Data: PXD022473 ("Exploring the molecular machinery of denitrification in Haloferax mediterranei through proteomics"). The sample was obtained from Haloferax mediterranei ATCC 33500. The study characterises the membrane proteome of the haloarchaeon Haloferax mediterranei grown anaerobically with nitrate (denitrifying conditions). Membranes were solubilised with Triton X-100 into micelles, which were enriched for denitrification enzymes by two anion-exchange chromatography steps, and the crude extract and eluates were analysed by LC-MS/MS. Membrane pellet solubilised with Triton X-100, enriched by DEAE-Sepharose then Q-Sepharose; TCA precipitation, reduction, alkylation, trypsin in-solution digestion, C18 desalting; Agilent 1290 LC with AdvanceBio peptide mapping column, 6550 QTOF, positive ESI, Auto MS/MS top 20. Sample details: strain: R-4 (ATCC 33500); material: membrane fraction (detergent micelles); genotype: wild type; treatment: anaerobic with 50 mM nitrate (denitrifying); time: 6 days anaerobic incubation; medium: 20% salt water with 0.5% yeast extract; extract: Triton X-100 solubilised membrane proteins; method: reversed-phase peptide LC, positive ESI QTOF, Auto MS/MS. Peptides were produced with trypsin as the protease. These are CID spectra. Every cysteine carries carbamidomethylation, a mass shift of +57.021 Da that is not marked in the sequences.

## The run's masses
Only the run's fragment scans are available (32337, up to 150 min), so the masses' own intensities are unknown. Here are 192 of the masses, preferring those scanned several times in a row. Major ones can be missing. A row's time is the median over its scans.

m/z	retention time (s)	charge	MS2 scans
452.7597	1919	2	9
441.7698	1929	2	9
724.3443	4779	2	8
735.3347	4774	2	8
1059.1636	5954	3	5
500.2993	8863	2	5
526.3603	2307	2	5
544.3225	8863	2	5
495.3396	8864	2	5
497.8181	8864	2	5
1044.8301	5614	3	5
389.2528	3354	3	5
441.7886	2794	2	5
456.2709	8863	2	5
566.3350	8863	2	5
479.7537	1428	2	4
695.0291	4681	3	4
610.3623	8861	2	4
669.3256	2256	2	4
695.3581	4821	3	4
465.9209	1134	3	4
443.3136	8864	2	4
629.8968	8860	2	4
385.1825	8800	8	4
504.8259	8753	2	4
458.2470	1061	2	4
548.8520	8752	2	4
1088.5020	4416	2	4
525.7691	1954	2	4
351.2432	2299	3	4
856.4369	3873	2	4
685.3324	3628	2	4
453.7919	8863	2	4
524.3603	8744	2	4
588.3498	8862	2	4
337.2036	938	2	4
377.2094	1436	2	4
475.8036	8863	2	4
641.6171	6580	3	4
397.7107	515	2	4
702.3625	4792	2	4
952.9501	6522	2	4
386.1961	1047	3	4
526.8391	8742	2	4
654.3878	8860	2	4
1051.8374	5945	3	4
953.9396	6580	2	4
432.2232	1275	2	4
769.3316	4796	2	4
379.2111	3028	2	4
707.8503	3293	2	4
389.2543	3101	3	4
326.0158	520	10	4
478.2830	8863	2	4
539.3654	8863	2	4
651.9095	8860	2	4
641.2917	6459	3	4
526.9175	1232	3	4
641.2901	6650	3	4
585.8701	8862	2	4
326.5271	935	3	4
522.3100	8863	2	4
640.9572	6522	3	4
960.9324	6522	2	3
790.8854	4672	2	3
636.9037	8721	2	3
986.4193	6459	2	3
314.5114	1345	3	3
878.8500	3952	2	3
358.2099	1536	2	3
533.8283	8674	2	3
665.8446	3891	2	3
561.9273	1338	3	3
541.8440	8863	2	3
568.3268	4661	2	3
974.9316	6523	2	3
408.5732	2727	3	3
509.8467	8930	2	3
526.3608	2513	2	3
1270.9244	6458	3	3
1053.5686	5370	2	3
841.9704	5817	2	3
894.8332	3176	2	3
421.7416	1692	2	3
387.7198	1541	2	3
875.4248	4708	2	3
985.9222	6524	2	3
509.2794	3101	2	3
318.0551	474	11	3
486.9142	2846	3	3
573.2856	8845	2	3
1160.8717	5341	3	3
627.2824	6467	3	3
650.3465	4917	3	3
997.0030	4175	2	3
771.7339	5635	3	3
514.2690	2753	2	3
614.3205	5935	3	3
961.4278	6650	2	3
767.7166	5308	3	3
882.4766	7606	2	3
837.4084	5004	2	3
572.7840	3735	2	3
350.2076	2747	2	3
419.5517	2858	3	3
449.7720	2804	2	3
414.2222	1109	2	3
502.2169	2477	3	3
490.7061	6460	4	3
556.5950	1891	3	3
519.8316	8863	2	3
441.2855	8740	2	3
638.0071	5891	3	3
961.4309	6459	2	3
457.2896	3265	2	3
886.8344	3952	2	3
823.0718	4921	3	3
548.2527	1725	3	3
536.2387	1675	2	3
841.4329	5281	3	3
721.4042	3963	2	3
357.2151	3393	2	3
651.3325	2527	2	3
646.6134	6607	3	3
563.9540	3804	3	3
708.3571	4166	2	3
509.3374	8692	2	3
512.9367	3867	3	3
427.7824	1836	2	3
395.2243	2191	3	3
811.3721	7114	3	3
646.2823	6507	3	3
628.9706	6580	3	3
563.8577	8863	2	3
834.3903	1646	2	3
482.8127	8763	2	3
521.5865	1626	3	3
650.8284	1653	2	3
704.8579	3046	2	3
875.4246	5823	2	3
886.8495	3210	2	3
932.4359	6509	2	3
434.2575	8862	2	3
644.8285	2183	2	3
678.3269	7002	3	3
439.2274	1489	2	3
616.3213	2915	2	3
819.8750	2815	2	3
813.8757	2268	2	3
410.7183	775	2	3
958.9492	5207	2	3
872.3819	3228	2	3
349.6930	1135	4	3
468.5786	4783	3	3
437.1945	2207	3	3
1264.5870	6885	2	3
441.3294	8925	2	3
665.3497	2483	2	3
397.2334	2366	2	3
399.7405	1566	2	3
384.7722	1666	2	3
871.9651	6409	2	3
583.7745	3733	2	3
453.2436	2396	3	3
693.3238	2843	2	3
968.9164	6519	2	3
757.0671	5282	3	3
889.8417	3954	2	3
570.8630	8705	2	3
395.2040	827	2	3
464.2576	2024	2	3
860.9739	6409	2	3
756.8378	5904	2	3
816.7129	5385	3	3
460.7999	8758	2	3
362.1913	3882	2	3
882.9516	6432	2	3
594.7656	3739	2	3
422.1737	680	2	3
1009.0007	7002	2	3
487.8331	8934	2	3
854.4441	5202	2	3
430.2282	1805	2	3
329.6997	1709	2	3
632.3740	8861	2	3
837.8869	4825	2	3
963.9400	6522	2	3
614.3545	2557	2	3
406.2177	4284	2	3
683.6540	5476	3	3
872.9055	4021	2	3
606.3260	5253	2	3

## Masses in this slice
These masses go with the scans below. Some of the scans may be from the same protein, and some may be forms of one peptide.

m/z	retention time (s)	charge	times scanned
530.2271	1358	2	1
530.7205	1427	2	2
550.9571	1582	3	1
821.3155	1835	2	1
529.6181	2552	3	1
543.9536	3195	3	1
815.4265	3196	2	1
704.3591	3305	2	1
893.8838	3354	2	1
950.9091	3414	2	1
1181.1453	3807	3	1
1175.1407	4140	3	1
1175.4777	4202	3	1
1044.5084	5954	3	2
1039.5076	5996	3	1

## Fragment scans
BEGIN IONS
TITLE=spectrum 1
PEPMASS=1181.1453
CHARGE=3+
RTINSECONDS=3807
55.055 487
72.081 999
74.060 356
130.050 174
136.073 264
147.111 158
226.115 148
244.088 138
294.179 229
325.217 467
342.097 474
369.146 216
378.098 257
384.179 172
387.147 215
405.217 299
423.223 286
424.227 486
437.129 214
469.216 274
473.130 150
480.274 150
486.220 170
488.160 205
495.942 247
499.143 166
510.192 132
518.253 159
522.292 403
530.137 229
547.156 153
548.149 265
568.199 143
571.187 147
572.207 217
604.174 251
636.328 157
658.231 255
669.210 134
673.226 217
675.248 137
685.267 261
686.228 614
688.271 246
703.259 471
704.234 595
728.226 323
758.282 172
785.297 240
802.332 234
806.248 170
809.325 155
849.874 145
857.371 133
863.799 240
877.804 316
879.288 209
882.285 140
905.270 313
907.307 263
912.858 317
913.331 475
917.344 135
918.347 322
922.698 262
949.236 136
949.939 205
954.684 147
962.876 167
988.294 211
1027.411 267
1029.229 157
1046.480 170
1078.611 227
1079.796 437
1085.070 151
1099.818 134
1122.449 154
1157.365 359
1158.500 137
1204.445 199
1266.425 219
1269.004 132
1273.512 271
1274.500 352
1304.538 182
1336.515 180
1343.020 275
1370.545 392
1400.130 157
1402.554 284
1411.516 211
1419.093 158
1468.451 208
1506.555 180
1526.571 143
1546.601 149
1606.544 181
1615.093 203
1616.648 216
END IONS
Top candidate: DSDDNGVVDSGEM(+15.99)TSN(+0.98)NAVDVEDDDEYNVEFK selected as M+1
Conf.: unlikely
Lower-ranked matches: DSDDNGVVDSGEM(+15.99)TSNN(+0.98)AVDVEDDDEYNVEFK selected as M+1, unlikely; DSDDN(+0.98)GVVDSGEM(+15.99)TSNNAVDVEDDDEYNVEFK selected as M+1, unlikely; DSDDNGVVDSGEM(+15.99)TSNNAVDVEDDDEYNVEFK selected as M+2, unlikely
From: PGF-CTERM sorting domain-containing protein (HFX_2459, I3R7D4)
Annotation, taking the likeliest candidate: immonium V 72.081; y1++ 74.060; immonium Y 136.073; y1 147.111; y2 294.179; y3-H2O 405.217; y3 423.223; y4 522.292; b5-NH3 530.137; b5 547.156; b6 604.174; y5 636.328; b7-NH3 686.228; b7 703.259; b8-NH3 785.297; b8 802.332; b9 917.344; b9 13C 918.347; y9 1158.500; y22++ 1269.004; y10 1273.512; y11 1402.554; y13 1616.648

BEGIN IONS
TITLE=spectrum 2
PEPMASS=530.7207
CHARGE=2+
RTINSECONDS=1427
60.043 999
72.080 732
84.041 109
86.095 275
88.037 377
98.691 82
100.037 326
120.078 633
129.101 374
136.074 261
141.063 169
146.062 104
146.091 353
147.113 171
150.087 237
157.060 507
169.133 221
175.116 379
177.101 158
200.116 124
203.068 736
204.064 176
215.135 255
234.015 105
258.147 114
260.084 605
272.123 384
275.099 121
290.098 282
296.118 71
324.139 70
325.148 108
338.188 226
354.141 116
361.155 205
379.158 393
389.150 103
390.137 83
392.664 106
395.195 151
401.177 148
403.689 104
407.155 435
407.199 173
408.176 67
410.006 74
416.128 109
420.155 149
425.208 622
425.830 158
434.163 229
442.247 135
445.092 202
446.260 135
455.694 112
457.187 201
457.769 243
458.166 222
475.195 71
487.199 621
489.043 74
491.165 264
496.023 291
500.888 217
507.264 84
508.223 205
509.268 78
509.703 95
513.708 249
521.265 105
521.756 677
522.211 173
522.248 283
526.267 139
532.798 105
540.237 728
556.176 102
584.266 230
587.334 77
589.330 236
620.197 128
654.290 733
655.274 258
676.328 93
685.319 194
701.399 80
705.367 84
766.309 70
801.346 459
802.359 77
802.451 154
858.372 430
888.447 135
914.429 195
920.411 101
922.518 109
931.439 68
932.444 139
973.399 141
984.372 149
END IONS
Top candidate: SN(+0.98)GFNDSYR
Conf.: confident
From: PGF-CTERM sorting domain-containing protein (HFX_2459, I3R7D4)
Annotation: a1 60.043; immonium F 120.078; immonium Y 136.074; y1 175.116; b2 203.068; b3 260.084; y2 338.188; a4 379.158; b4-H2O 389.150; b4-NH3 390.137; y6-NH3++ 392.664; y6++ 401.177; b4 407.155; y3-H2O 407.199; y3 425.208; int. N(+0.98)GFN 434.163; y8++ 487.199; precursor-NH3++ 522.211; y4 540.237; y5 654.290; y6 801.346; y7 858.372; y8 973.399

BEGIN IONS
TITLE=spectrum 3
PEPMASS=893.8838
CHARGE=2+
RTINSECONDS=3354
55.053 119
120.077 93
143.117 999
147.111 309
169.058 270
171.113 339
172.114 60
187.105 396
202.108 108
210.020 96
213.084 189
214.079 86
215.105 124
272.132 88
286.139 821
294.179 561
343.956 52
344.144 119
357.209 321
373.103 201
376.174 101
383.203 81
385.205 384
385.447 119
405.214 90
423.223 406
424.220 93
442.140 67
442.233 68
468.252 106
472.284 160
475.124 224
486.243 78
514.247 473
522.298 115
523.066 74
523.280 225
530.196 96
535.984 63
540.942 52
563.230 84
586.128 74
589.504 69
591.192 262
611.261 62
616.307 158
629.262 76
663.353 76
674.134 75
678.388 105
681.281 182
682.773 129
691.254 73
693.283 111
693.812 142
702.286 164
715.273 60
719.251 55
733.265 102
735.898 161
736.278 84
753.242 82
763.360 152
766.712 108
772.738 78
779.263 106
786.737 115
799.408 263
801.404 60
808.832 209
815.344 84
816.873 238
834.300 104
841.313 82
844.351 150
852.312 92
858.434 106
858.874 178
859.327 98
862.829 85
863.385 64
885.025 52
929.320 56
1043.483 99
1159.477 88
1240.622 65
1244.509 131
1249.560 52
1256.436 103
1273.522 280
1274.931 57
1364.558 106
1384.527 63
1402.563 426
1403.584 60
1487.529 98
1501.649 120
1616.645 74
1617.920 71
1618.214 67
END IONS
Top candidate: AVDVEDDDEYNVEFK
Conf.: confident
From: PGF-CTERM sorting domain-containing protein (HFX_2459, I3R7D4)
Annotation: a2 143.117; y1 147.111; b2 171.113; b2 13C 172.114; b3 286.139; y2 294.179; int. DVE 344.144; b4 385.205; y3-H2O 405.214; y3 423.223; b5 514.247; y4 522.298; b6-H2O 611.261; y11-NH3++ 693.283; y6 799.408; y13++ 808.832; b8-H2O 841.313; b8 859.327; y8 1043.483; y10 1273.522; b12 1364.558; y11-H2O 1384.527; y11 1402.563; y12 1501.649; y13 1616.645

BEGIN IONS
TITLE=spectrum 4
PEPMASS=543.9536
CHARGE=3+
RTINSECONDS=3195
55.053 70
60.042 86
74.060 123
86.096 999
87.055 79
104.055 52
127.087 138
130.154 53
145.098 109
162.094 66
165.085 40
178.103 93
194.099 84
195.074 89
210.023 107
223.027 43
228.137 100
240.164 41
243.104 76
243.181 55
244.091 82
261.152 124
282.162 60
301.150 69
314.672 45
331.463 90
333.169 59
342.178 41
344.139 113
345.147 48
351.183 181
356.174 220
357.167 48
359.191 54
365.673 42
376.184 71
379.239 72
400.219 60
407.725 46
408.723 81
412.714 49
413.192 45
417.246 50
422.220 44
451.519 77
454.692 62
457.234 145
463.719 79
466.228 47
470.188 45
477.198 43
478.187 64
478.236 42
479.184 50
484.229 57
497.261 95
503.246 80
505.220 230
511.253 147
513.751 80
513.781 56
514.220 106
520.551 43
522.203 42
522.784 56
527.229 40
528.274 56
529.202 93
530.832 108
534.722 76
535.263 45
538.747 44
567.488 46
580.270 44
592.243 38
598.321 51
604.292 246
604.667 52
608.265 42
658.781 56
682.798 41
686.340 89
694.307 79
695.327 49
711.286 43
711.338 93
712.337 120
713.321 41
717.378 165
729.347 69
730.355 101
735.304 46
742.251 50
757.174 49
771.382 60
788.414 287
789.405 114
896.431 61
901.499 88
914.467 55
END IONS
Top candidate: K(+43.01)EVQNSLALVEDNK
Conf.: possible
Lower-ranked matches: (+43.01)-KEVQNSLALVEDNK, possible
From: PGF-CTERM sorting domain-containing protein (HFX_2459, I3R7D4)
Annotation, taking the likeliest candidate: y1++ 74.060; immonium L/I 86.096; immonium N 87.055; y2 261.152; b2 301.150; int. VQN 342.178; b6-H2O++ 356.174; y6++ 359.191; y3 376.184; b3 400.219; b7-H2O++ 412.714; b8++ 457.234; y4 505.220; b4-NH3 511.253; b9++ 513.781; b4 528.274; y5 604.292; b6-H2O 711.338; b6-NH3 712.337; y6 717.378; b6 729.347; y7-NH3 771.382; y7 788.414; b8-NH3 896.431; y8 901.499

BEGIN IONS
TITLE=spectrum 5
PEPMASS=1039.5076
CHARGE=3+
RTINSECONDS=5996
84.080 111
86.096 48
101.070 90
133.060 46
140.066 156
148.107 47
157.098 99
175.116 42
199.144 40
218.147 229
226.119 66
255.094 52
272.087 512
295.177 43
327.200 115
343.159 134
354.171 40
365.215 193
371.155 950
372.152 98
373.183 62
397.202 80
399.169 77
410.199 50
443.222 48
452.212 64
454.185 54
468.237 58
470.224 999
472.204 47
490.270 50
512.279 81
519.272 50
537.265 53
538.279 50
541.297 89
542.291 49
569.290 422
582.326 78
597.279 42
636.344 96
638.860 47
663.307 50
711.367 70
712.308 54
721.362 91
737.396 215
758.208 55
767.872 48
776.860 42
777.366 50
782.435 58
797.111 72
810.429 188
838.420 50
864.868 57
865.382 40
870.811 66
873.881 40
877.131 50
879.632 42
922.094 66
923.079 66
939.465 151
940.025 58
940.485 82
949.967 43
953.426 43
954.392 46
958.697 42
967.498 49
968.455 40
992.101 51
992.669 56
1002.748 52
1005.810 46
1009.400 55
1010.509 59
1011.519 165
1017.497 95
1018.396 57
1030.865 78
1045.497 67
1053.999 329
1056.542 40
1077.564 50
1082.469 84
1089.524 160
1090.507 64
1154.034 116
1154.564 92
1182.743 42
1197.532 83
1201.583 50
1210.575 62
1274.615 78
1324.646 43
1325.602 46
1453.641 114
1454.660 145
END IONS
Top candidate: (+27.99)-DQVVVQIEAPGLEGTVGAQDDETPQFFAK
Conf.: probable
From: PGF-CTERM sorting domain-containing protein (HFX_2459, I3R7D4)
Annotation: immonium K-NH3 84.080; immonium L/I 86.096; immonium Q 101.070; int. VG 157.098; int. VV 199.144; y2 218.147; int. PQ 226.119; b2 272.087; int. QVV 327.200; a3 343.159; y3 365.215; b3 371.155; int. GAQD 372.152; int. PQF 373.183; b4-H2O 452.212; b4 470.224; y4 512.279; a5 541.297; b5 569.290; y11++ 663.307; y6 737.396; y14-H2O++ 767.872; y14++ 776.860; y14++ 13C 777.366; a7 782.435; b7 810.429; b8 939.465; y8 967.498; y18-NH3++ 968.455; b9 1010.509; y20-NH3++ 1045.497; y20++ 1053.999; y21++ 1089.524; y22++ 1154.034; y10 1197.532; y23-H2O++ 1201.583; y23++ 1210.575; y24++ 1274.615; y11 1325.602; y13 1453.641

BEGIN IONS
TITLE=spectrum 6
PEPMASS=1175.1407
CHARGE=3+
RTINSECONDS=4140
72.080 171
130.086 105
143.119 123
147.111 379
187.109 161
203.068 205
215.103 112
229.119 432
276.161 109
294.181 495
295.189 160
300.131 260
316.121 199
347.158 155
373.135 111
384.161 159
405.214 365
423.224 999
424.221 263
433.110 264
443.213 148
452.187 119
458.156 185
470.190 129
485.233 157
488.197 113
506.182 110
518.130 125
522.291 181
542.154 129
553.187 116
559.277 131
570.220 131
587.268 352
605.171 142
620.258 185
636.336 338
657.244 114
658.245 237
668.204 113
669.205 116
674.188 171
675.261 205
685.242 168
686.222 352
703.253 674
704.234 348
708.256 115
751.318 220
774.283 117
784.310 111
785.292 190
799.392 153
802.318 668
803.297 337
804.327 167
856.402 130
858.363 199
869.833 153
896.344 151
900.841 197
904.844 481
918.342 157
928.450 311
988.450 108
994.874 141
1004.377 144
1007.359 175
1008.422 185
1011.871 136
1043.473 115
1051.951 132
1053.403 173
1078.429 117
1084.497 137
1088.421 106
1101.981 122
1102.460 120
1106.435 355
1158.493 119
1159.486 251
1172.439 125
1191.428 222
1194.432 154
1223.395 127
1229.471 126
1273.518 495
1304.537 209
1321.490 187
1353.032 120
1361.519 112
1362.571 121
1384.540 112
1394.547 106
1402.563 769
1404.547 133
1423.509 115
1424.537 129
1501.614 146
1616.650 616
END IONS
Against scan 3, the neutral mass is about 1736.65 Da heavier. The peaks in common include that scan's y2, y3, y4, y6, y8, y10, y11 and y13.
Top candidate: DSDDNGVVDSGEMTSNNAVDVEDDDEYNVEFK
Conf.: confident
From: PGF-CTERM sorting domain-containing protein (HFX_2459, I3R7D4)
Annotation: immonium V 72.080; y1-NH3 130.086; y1 147.111; int. VD-CO 187.109; b2 203.068; int. VD 215.103; int. VE 229.119; y2 294.181; int. NNA 300.131; y3-H2O 405.214; y3 423.224; int. VDVE 443.213; y4 522.291; y5 636.336; a7 675.261; b7-H2O 685.242; b7-NH3 686.222; b7 703.253; y12++ 751.318; b8-H2O 784.310; b8-NH3 785.292; y6 799.392; b8 802.318; y14++ 858.363; y7 928.450; b10 1004.377; y8 1043.473; y19++ 1101.981; y9 1158.493; b12-H2O 1172.439; y10 1273.518; b13 1321.490; y24-NH3++ 1353.032; y11-H2O 1384.540; y11 1402.563; b14-H2O 1404.547; y12 1501.614; y13 1616.650

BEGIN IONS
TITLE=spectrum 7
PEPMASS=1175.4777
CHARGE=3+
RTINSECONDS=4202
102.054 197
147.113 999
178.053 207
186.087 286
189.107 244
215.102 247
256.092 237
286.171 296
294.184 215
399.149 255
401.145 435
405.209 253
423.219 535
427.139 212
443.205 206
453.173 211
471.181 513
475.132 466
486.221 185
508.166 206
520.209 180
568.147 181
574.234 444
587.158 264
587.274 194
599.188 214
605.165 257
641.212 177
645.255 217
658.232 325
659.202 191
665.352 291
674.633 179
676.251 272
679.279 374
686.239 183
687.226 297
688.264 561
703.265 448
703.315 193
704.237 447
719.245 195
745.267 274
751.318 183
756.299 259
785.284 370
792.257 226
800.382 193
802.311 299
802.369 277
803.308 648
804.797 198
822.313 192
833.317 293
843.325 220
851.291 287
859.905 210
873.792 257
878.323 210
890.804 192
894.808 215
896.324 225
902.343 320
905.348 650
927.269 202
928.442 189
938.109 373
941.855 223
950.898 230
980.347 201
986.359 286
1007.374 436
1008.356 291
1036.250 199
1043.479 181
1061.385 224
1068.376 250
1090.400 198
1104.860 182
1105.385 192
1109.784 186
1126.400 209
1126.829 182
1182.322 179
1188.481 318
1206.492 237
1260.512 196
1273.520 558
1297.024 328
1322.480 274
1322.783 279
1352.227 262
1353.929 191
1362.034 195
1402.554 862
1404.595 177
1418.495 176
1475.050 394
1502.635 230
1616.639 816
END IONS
Relative to scan 6, this peptide measures about 1.01 Da heavier. Recurring here: scan 6's y2, y3, y7, y8, y10, y11, y12++ and y13. Shifted by that mass: that scan's b13 to 1322.480.
Top candidate: DSDDN(+0.98)GVVDSGEMTSNNAVDVEDDDEYNVEFK
Conf.: probable
From: PGF-CTERM sorting domain-containing protein (HFX_2459, I3R7D4)
Annotation: immonium E 102.054; y1 147.113; y2 294.184; y3-H2O 405.209; y3 423.219; int. EDDD 475.132; b6-H2O 587.158; b6 605.165; b7-H2O 686.239; b7 704.237; y12++ 751.318; b8-H2O 785.284; b8 803.308; y7 928.442; y16++ 950.898; y8 1043.479; y22++ 1260.512; y10 1273.520; b13 1322.480; y11 1402.554; y13 1616.639

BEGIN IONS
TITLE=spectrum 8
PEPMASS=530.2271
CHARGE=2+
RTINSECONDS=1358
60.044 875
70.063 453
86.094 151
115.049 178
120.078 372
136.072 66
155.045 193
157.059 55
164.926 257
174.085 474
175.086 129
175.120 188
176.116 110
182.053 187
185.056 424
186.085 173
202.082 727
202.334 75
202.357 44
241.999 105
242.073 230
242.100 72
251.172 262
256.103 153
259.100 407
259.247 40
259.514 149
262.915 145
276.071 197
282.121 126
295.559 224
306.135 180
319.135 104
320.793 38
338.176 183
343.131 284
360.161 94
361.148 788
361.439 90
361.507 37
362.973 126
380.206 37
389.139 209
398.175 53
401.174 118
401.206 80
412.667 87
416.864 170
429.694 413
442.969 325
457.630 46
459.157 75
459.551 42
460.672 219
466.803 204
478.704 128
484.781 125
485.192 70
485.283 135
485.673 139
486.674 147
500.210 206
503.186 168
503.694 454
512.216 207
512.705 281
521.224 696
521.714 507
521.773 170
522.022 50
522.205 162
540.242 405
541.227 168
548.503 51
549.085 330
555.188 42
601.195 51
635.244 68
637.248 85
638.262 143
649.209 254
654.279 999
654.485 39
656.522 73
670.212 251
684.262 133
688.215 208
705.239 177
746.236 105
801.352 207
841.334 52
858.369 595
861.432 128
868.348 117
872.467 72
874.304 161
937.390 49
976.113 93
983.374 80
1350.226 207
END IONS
Relative to scan 2, the neutral mass is about 0.99 Da lighter. The peaks in common include scan 2's y1, y4, y5, y6, y6++ and y7. Moved by the same mass: scan 2's b2 to 202.082, b3 to 259.100.
Top candidate: SNGFNDSYR
Conf.: confident
From: PGF-CTERM sorting domain-containing protein (HFX_2459, I3R7D4)
Annotation: a1 60.044; a2 174.085; a2 13C 175.086; y1 175.120; b2-NH3 185.056; b2 202.082; b3-NH3 242.073; b3 259.100; y5-NH3++ 319.135; y2 338.176; b4-NH3 389.139; y6++ 401.174; y7++ 429.694; b5-NH3 503.186; precursor-H2O++ 521.224; precursor-NH3++ 521.714; y4 540.242; b6 635.244; y5-NH3 637.248; y5 654.279; b7-NH3 705.239; y6 801.352; y7-NH3 841.334; y7 858.369

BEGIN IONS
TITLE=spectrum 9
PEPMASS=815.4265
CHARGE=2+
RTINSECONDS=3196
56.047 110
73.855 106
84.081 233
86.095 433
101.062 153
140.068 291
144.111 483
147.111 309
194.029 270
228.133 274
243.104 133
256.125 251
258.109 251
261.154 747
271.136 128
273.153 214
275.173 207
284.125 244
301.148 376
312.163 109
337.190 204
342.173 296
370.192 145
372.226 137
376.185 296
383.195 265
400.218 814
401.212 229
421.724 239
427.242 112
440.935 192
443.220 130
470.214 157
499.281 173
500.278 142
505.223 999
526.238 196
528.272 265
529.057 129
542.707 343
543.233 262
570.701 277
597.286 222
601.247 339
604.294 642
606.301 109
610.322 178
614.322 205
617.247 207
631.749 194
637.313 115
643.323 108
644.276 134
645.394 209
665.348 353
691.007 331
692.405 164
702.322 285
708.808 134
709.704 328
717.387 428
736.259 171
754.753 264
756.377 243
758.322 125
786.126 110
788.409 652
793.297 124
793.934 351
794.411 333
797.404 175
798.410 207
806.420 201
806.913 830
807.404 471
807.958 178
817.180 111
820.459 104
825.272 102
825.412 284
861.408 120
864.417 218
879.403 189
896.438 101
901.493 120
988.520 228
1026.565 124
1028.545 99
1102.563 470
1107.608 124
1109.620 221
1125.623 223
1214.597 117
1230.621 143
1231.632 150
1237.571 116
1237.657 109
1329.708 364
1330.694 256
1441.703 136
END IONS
Top candidate: K(+43.01)EVQNSLALVEDNK
Conf.: likely
Lower-ranked matches: (+43.01)-KEVQNSLALVEDNK, unlikely
From: PGF-CTERM sorting domain-containing protein (HFX_2459, I3R7D4)
Annotation, taking the likeliest candidate: immonium K-NH3 84.081; immonium L/I 86.095; a1 144.111; y1 147.111; int. VQ 228.133; y2 261.154; a2 273.153; b2-NH3 284.125; b2 301.148; int. VQN 342.173; a3 372.226; y3 376.185; b3-NH3 383.195; b3 400.218; b7++ 421.724; int. QNSL 443.220; a4 500.278; y4 505.223; b4 528.272; y5 604.294; y12++ 665.348; y6 717.387; y7 788.409; precursor-H2O++ 806.420; precursor-NH3++ 806.913; b7-NH3 825.412; b8-NH3 896.438; y8 901.493; y9 988.520; b9 1026.565; y10 1102.563; b10-H2O 1107.608; b10 1125.623; y11 1230.621; y11 13C 1231.632; b11-NH3 1237.657; y12 1329.708; y13-NH3 1441.703

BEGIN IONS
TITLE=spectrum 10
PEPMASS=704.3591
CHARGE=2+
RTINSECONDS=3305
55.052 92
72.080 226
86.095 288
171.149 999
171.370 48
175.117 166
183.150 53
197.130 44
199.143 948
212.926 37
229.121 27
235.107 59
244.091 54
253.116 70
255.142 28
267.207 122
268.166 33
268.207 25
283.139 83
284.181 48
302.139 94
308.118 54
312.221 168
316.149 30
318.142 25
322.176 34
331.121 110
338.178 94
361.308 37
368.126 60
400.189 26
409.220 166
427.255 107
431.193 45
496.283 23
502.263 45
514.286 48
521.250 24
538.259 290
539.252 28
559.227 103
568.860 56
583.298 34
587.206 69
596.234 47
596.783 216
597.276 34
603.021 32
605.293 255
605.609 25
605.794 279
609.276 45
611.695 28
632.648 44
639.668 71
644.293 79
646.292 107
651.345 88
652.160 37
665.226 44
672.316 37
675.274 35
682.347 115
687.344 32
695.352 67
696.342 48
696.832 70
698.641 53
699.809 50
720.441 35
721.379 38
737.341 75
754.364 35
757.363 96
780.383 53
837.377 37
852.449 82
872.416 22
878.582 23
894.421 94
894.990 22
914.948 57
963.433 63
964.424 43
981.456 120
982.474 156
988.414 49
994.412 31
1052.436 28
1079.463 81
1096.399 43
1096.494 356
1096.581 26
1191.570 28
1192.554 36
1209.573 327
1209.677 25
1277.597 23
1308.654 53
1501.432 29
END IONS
Top candidate: VVIDSNEIEAYR
Conf.: confident
From: PGF-CTERM sorting domain-containing protein (HFX_2459, I3R7D4)
Annotation: immonium V 72.080; immonium L/I 86.095; a2 171.149; y1 175.117; b2 199.143; int. AY 235.107; int. NE 244.091; int. IDS 316.149; int. SNE 331.121; y2 338.178; y3 409.220; b4 427.255; b5-H2O 496.283; b5 514.286; y4 538.259; y10-NH3++ 596.783; y10++ 605.293; y10++ 13C 605.794; y5 651.345; precursor-H2O++ 695.352; b7 757.363; y6 780.383; b8-H2O 852.449; y7 894.421; y8-NH3 964.424; y8 981.456; b9-NH3 982.474; y9-NH3 1079.463; y9 1096.494; y10-H2O 1191.570; y10-NH3 1192.554; y10 1209.573; y11 1308.654

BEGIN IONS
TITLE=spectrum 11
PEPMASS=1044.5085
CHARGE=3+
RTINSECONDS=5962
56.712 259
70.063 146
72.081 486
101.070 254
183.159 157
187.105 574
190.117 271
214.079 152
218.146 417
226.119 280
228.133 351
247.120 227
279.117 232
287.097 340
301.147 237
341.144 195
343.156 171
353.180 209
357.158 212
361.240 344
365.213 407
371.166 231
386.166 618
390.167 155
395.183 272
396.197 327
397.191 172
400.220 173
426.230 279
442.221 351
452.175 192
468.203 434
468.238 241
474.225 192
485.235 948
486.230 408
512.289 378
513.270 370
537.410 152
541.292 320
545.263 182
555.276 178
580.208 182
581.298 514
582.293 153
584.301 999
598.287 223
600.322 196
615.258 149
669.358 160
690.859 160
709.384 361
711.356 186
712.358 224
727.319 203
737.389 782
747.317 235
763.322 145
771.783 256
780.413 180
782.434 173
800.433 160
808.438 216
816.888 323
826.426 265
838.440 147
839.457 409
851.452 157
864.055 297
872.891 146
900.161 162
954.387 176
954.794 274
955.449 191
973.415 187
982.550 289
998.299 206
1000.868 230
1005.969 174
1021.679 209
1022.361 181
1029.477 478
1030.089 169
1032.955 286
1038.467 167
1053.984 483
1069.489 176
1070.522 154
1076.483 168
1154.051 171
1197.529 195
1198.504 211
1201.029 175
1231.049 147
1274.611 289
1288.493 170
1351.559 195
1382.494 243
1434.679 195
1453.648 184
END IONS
Compared with scan 5, the neutral mass is about 15.00 Da heavier. Recurring here: that scan's y3, y4, y6, y10, y13, y20++, y22++ and y24++. Shifted by that mass: that scan's b2 to 287.097, b3 to 386.166, b4 to 485.235, b5 to 584.301.
Top candidate: (+43.01)-DQVVVQIEAPGLEGTVGAQDDETPQFFAK
Conf.: probable
From: PGF-CTERM sorting domain-containing protein (HFX_2459, I3R7D4)
Annotation: immonium P 70.063; immonium V 72.081; immonium Q 101.070; y2 218.146; int. APG 226.119; int. VGA 228.133; b2 287.097; y3 365.213; b3 386.166; b4-NH3 468.203; b4 485.235; y4 512.289; int. PGLEGT 555.276; b5 584.301; b6 712.358; y13++ 727.319; y6 737.389; y7 838.440; y20++ 1053.984; y22++ 1154.051; y10 1197.529; y24++ 1274.611; y13 1453.648

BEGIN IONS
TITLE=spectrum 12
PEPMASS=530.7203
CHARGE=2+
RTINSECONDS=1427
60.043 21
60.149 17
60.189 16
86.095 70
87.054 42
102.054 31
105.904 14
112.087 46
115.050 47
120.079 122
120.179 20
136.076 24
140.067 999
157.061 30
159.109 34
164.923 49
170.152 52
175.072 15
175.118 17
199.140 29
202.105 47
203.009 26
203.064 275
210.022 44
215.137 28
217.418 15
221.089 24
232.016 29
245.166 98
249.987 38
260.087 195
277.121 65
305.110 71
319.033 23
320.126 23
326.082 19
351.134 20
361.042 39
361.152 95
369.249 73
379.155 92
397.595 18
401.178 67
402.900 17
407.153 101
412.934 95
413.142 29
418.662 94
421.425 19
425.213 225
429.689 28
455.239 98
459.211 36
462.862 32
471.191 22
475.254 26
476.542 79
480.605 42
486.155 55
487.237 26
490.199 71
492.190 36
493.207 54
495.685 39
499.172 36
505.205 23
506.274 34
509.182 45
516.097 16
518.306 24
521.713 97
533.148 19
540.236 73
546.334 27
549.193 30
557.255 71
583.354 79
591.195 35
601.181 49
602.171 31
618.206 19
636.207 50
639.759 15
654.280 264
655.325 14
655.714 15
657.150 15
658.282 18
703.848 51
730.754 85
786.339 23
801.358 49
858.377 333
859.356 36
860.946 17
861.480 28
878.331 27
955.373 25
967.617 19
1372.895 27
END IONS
The same precursor as scan 2 and at about the same time. Shared peaks include scan 2's b3, b4, y1, y3, y4, y5, y6++ and y7.
Top candidate: SN(+0.98)GFNDSYR
Conf.: probable
From: PGF-CTERM sorting domain-containing protein (HFX_2459, I3R7D4)
Annotation: immonium N 87.054; immonium R-NH3 112.087; immonium F 120.079; immonium Y 136.076; a2 175.072; y1 175.118; b2 203.064; b3 260.087; y6++ 401.178; b4 407.153; y3 425.213; y7++ 429.689; precursor-H2O++ 521.713; y4 540.236; b6-H2O 618.206; y5 654.280; y7 858.377

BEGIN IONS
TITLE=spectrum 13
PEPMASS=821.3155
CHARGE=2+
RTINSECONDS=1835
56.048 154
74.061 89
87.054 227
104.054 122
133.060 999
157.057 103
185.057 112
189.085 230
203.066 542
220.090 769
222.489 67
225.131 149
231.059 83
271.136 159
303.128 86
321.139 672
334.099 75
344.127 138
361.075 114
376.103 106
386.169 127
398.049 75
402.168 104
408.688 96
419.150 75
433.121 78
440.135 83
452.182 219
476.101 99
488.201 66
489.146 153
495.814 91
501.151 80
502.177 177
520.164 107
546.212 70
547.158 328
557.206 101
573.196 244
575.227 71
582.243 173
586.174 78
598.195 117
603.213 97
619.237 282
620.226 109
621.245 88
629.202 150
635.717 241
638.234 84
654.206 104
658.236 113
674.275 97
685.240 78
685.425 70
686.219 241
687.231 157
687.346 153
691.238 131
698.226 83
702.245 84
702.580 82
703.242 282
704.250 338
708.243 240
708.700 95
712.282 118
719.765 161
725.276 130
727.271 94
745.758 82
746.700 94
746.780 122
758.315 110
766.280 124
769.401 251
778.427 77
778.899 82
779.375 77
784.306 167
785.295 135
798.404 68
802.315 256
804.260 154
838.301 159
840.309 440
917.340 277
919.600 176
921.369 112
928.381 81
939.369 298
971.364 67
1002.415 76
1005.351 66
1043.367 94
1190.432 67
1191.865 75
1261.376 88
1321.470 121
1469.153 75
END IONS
Relative to scan 6, the neutral mass is about 1881.78 Da lighter. Recurring here: scan 6's b2, b7, b8 and b13.
Top candidate: DSDDNGVVDSGEMTSN
Conf.: confident
From: PGF-CTERM sorting domain-containing protein (HFX_2459, I3R7D4)
Annotation: immonium T 74.061; immonium N 87.054; immonium M 104.054; y1 133.060; b2-H2O 185.057; int. TS 189.085; b2 203.066; y2 220.090; int. DD 231.059; int. NGV 271.136; y3-H2O 303.128; y3 321.139; b4 433.121; y4 452.182; b5 547.158; b6-H2O 586.174; y6-H2O 620.226; y6 638.234; b7-H2O 685.240; b7-NH3 686.219; b7 703.242; y7-NH3 708.243; y7 725.276; b8-H2O 784.306; b8-NH3 785.295; b8 802.315; y8 840.309; b9 917.340; y9-H2O 921.369; y9 939.369; b11-H2O 1043.367; b12 1190.432; b13 1321.470

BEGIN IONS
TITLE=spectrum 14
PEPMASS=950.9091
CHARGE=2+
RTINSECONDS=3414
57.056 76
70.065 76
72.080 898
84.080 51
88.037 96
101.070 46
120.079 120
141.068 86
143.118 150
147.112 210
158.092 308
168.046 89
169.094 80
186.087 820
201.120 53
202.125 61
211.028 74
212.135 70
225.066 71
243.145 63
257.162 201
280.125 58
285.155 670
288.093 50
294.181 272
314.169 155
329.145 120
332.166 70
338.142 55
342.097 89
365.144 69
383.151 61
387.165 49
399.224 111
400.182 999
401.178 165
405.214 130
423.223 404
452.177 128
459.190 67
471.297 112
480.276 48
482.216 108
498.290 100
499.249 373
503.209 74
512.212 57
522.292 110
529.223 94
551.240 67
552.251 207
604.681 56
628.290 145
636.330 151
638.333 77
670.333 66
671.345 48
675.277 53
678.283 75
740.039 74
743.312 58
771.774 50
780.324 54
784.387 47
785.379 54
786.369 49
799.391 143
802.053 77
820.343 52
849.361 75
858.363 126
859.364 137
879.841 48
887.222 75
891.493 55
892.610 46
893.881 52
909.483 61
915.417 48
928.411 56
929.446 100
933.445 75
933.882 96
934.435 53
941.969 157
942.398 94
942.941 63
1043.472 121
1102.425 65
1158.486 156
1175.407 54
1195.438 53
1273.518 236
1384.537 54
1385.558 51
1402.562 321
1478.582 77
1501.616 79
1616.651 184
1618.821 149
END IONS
Compared with scan 3, the neutral mass is about 114.05 Da heavier. Shared peaks include that scan's y3, y4, y6, y8, y10, y11, y12 and y13. Shifted by that mass: that scan's b2 to 285.155 (b3 here), b3 to 400.182 (b4 here), b4 to 499.249 (b5 here), b5 to 628.290 (b6 here), b12 to 1478.582 (b13 here).
Top candidate: NAVDVEDDDEYNVEFK
Conf.: confident
From: PGF-CTERM sorting domain-containing protein (HFX_2459, I3R7D4)
Annotation: immonium V 72.080; immonium K-NH3 84.080; immonium F 120.079; y1 147.112; a2 158.092; b2 186.087; a3 257.162; b3 285.155; y2 294.181; int. VDV 314.169; b4-NH3 383.151; b4 400.182; y3-H2O 405.214; y3 423.223; b5-NH3 482.216; b5 499.249; y4 522.292; b6 628.290; y5 636.330; b7 743.312; y6 799.391; y14-H2O++ 849.361; y15++ 893.881; precursor-NH3++ 942.398; y8 1043.472; b10 1102.425; y9 1158.486; y10 1273.518; y11-H2O 1384.537; y11-NH3 1385.558; y11 1402.562; b13 1478.582; y12 1501.616; y13 1616.651

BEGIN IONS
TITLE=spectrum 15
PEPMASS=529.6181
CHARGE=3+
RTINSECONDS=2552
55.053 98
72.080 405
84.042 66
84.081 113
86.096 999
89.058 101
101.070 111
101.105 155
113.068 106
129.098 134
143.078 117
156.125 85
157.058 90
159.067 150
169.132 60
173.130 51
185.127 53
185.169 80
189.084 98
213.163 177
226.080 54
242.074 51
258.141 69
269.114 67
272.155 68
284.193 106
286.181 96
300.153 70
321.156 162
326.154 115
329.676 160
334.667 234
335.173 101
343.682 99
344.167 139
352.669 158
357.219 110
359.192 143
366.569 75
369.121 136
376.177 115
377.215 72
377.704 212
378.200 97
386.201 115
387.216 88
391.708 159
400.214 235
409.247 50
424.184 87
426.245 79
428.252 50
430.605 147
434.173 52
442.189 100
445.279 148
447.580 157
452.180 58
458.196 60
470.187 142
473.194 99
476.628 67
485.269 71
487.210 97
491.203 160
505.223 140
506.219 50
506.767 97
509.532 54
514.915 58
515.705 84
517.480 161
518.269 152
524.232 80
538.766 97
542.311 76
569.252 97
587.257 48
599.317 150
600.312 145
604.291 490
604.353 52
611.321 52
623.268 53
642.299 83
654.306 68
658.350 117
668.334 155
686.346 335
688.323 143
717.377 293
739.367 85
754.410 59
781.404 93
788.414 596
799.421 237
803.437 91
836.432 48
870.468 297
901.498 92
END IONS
Top candidate: KEVQNSLALVEDNK
Conf.: confident
From: PGF-CTERM sorting domain-containing protein (HFX_2459, I3R7D4)
Annotation: immonium V 72.080; immonium K-NH3 84.081; immonium L/I 86.096; immonium Q 101.070; int. LA 185.127; b2 258.141; b6-H2O++ 334.667; b6++ 343.682; b3 357.219; y6++ 359.192; y3 376.177; y7-NH3++ 386.201; b7-NH3++ 391.708; b7++ 400.214; b4 485.269; y4-H2O 487.210; y4 505.223; y5-NH3 587.257; b5 599.317; y5 604.291; a6 658.350; b6-H2O 668.334; b6 686.346; y6 717.377; y7 788.414; b7 799.421; b8 870.468; y8 901.498

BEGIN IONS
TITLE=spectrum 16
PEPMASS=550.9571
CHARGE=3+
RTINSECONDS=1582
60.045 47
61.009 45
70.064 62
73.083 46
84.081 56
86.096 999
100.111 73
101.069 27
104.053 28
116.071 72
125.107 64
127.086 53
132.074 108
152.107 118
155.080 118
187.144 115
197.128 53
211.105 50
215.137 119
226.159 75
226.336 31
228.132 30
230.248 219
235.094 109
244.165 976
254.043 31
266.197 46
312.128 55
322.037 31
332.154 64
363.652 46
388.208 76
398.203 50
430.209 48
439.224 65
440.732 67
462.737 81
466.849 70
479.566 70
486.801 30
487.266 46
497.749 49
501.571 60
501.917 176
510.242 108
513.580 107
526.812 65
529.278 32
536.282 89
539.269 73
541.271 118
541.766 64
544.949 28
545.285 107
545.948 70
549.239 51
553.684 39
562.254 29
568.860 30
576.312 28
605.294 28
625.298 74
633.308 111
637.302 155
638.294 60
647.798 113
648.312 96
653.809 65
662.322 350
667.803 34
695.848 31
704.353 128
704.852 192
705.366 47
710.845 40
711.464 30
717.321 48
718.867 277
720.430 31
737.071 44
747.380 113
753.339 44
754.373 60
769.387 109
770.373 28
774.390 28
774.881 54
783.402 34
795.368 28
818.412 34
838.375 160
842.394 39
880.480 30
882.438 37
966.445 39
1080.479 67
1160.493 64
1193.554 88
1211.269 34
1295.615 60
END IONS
Top candidate: LTINQSNPGPNRDPK
Conf.: confident
From: PGF-CTERM sorting domain-containing protein (HFX_2459, I3R7D4)
Annotation: immonium S 60.045; immonium P 70.064; immonium K-NH3 84.081; immonium L/I 86.096; immonium Q 101.069; int. PG-CO 127.086; int. PG 155.080; a2 187.144; b2-H2O 197.128; b2 215.137; int. IN 228.132; y2 244.165; y8++ 440.732; y9++ 497.749; y10++ 541.271; precursor-H2O+++ 544.949; precursor-NH3+++ 545.285; y11++ 605.294; int. PGPNRD 637.302; y12-NH3++ 653.809; y12++ 662.322; b13-NH3++ 695.848; b13++ 704.353; b13++ 13C 704.852; y13++ 718.867; b7-NH3 754.373; y14++ 769.387; y7 783.402; y8 880.480

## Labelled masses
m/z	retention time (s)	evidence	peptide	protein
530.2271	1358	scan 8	SNGFNDSYR	PGF-CTERM sorting domain-containing protein (I3R7D4)
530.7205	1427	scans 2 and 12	SN(+0.98)GFNDSYR	PGF-CTERM sorting domain-containing protein (I3R7D4)
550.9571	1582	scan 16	LTINQSNPGPNRDPK	PGF-CTERM sorting domain-containing protein (I3R7D4)
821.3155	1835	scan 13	DSDDNGVVDSGEMTSN	PGF-CTERM sorting domain-containing protein (I3R7D4)
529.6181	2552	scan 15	KEVQNSLALVEDNK	PGF-CTERM sorting domain-containing protein (I3R7D4)
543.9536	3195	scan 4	K(+43.01)EVQNSLALVEDNK (site uncertain)	PGF-CTERM sorting domain-containing protein (I3R7D4)
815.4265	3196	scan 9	K(+43.01)EVQNSLALVEDNK (site uncertain)	PGF-CTERM sorting domain-containing protein (I3R7D4)
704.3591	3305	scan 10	VVIDSNEIEAYR	PGF-CTERM sorting domain-containing protein (I3R7D4)
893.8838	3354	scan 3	AVDVEDDDEYNVEFK	PGF-CTERM sorting domain-containing protein (I3R7D4)
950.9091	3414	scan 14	NAVDVEDDDEYNVEFK	PGF-CTERM sorting domain-containing protein (I3R7D4)
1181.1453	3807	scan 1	DSDDNGVVDSGEM(+15.99)TSN(+0.98)NAVDVEDDDEYNVEFK selected as M+1 (uncertain)	PGF-CTERM sorting domain-containing protein (I3R7D4)
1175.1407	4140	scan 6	DSDDNGVVDSGEMTSNNAVDVEDDDEYNVEFK	PGF-CTERM sorting domain-containing protein (I3R7D4)
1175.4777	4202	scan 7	DSDDN(+0.98)GVVDSGEMTSNNAVDVEDDDEYNVEFK	PGF-CTERM sorting domain-containing protein (I3R7D4)
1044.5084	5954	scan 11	(+43.01)-DQVVVQIEAPGLEGTVGAQDDETPQFFAK	PGF-CTERM sorting domain-containing protein (I3R7D4)
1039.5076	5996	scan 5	(+27.99)-DQVVVQIEAPGLEGTVGAQDDETPQFFAK	PGF-CTERM sorting domain-containing protein (I3R7D4)

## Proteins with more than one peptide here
- Scans 1, 2, 3, 4, 5, 6, 7, 8, 9, 10, 11, 12, 13, 14, 15 and 16: 9 peptides of PGF-CTERM sorting domain-containing protein (HFX_2459, I3R7D4). These scans cover residues 592-644, 664-707 and 712-725 of its 904 residues.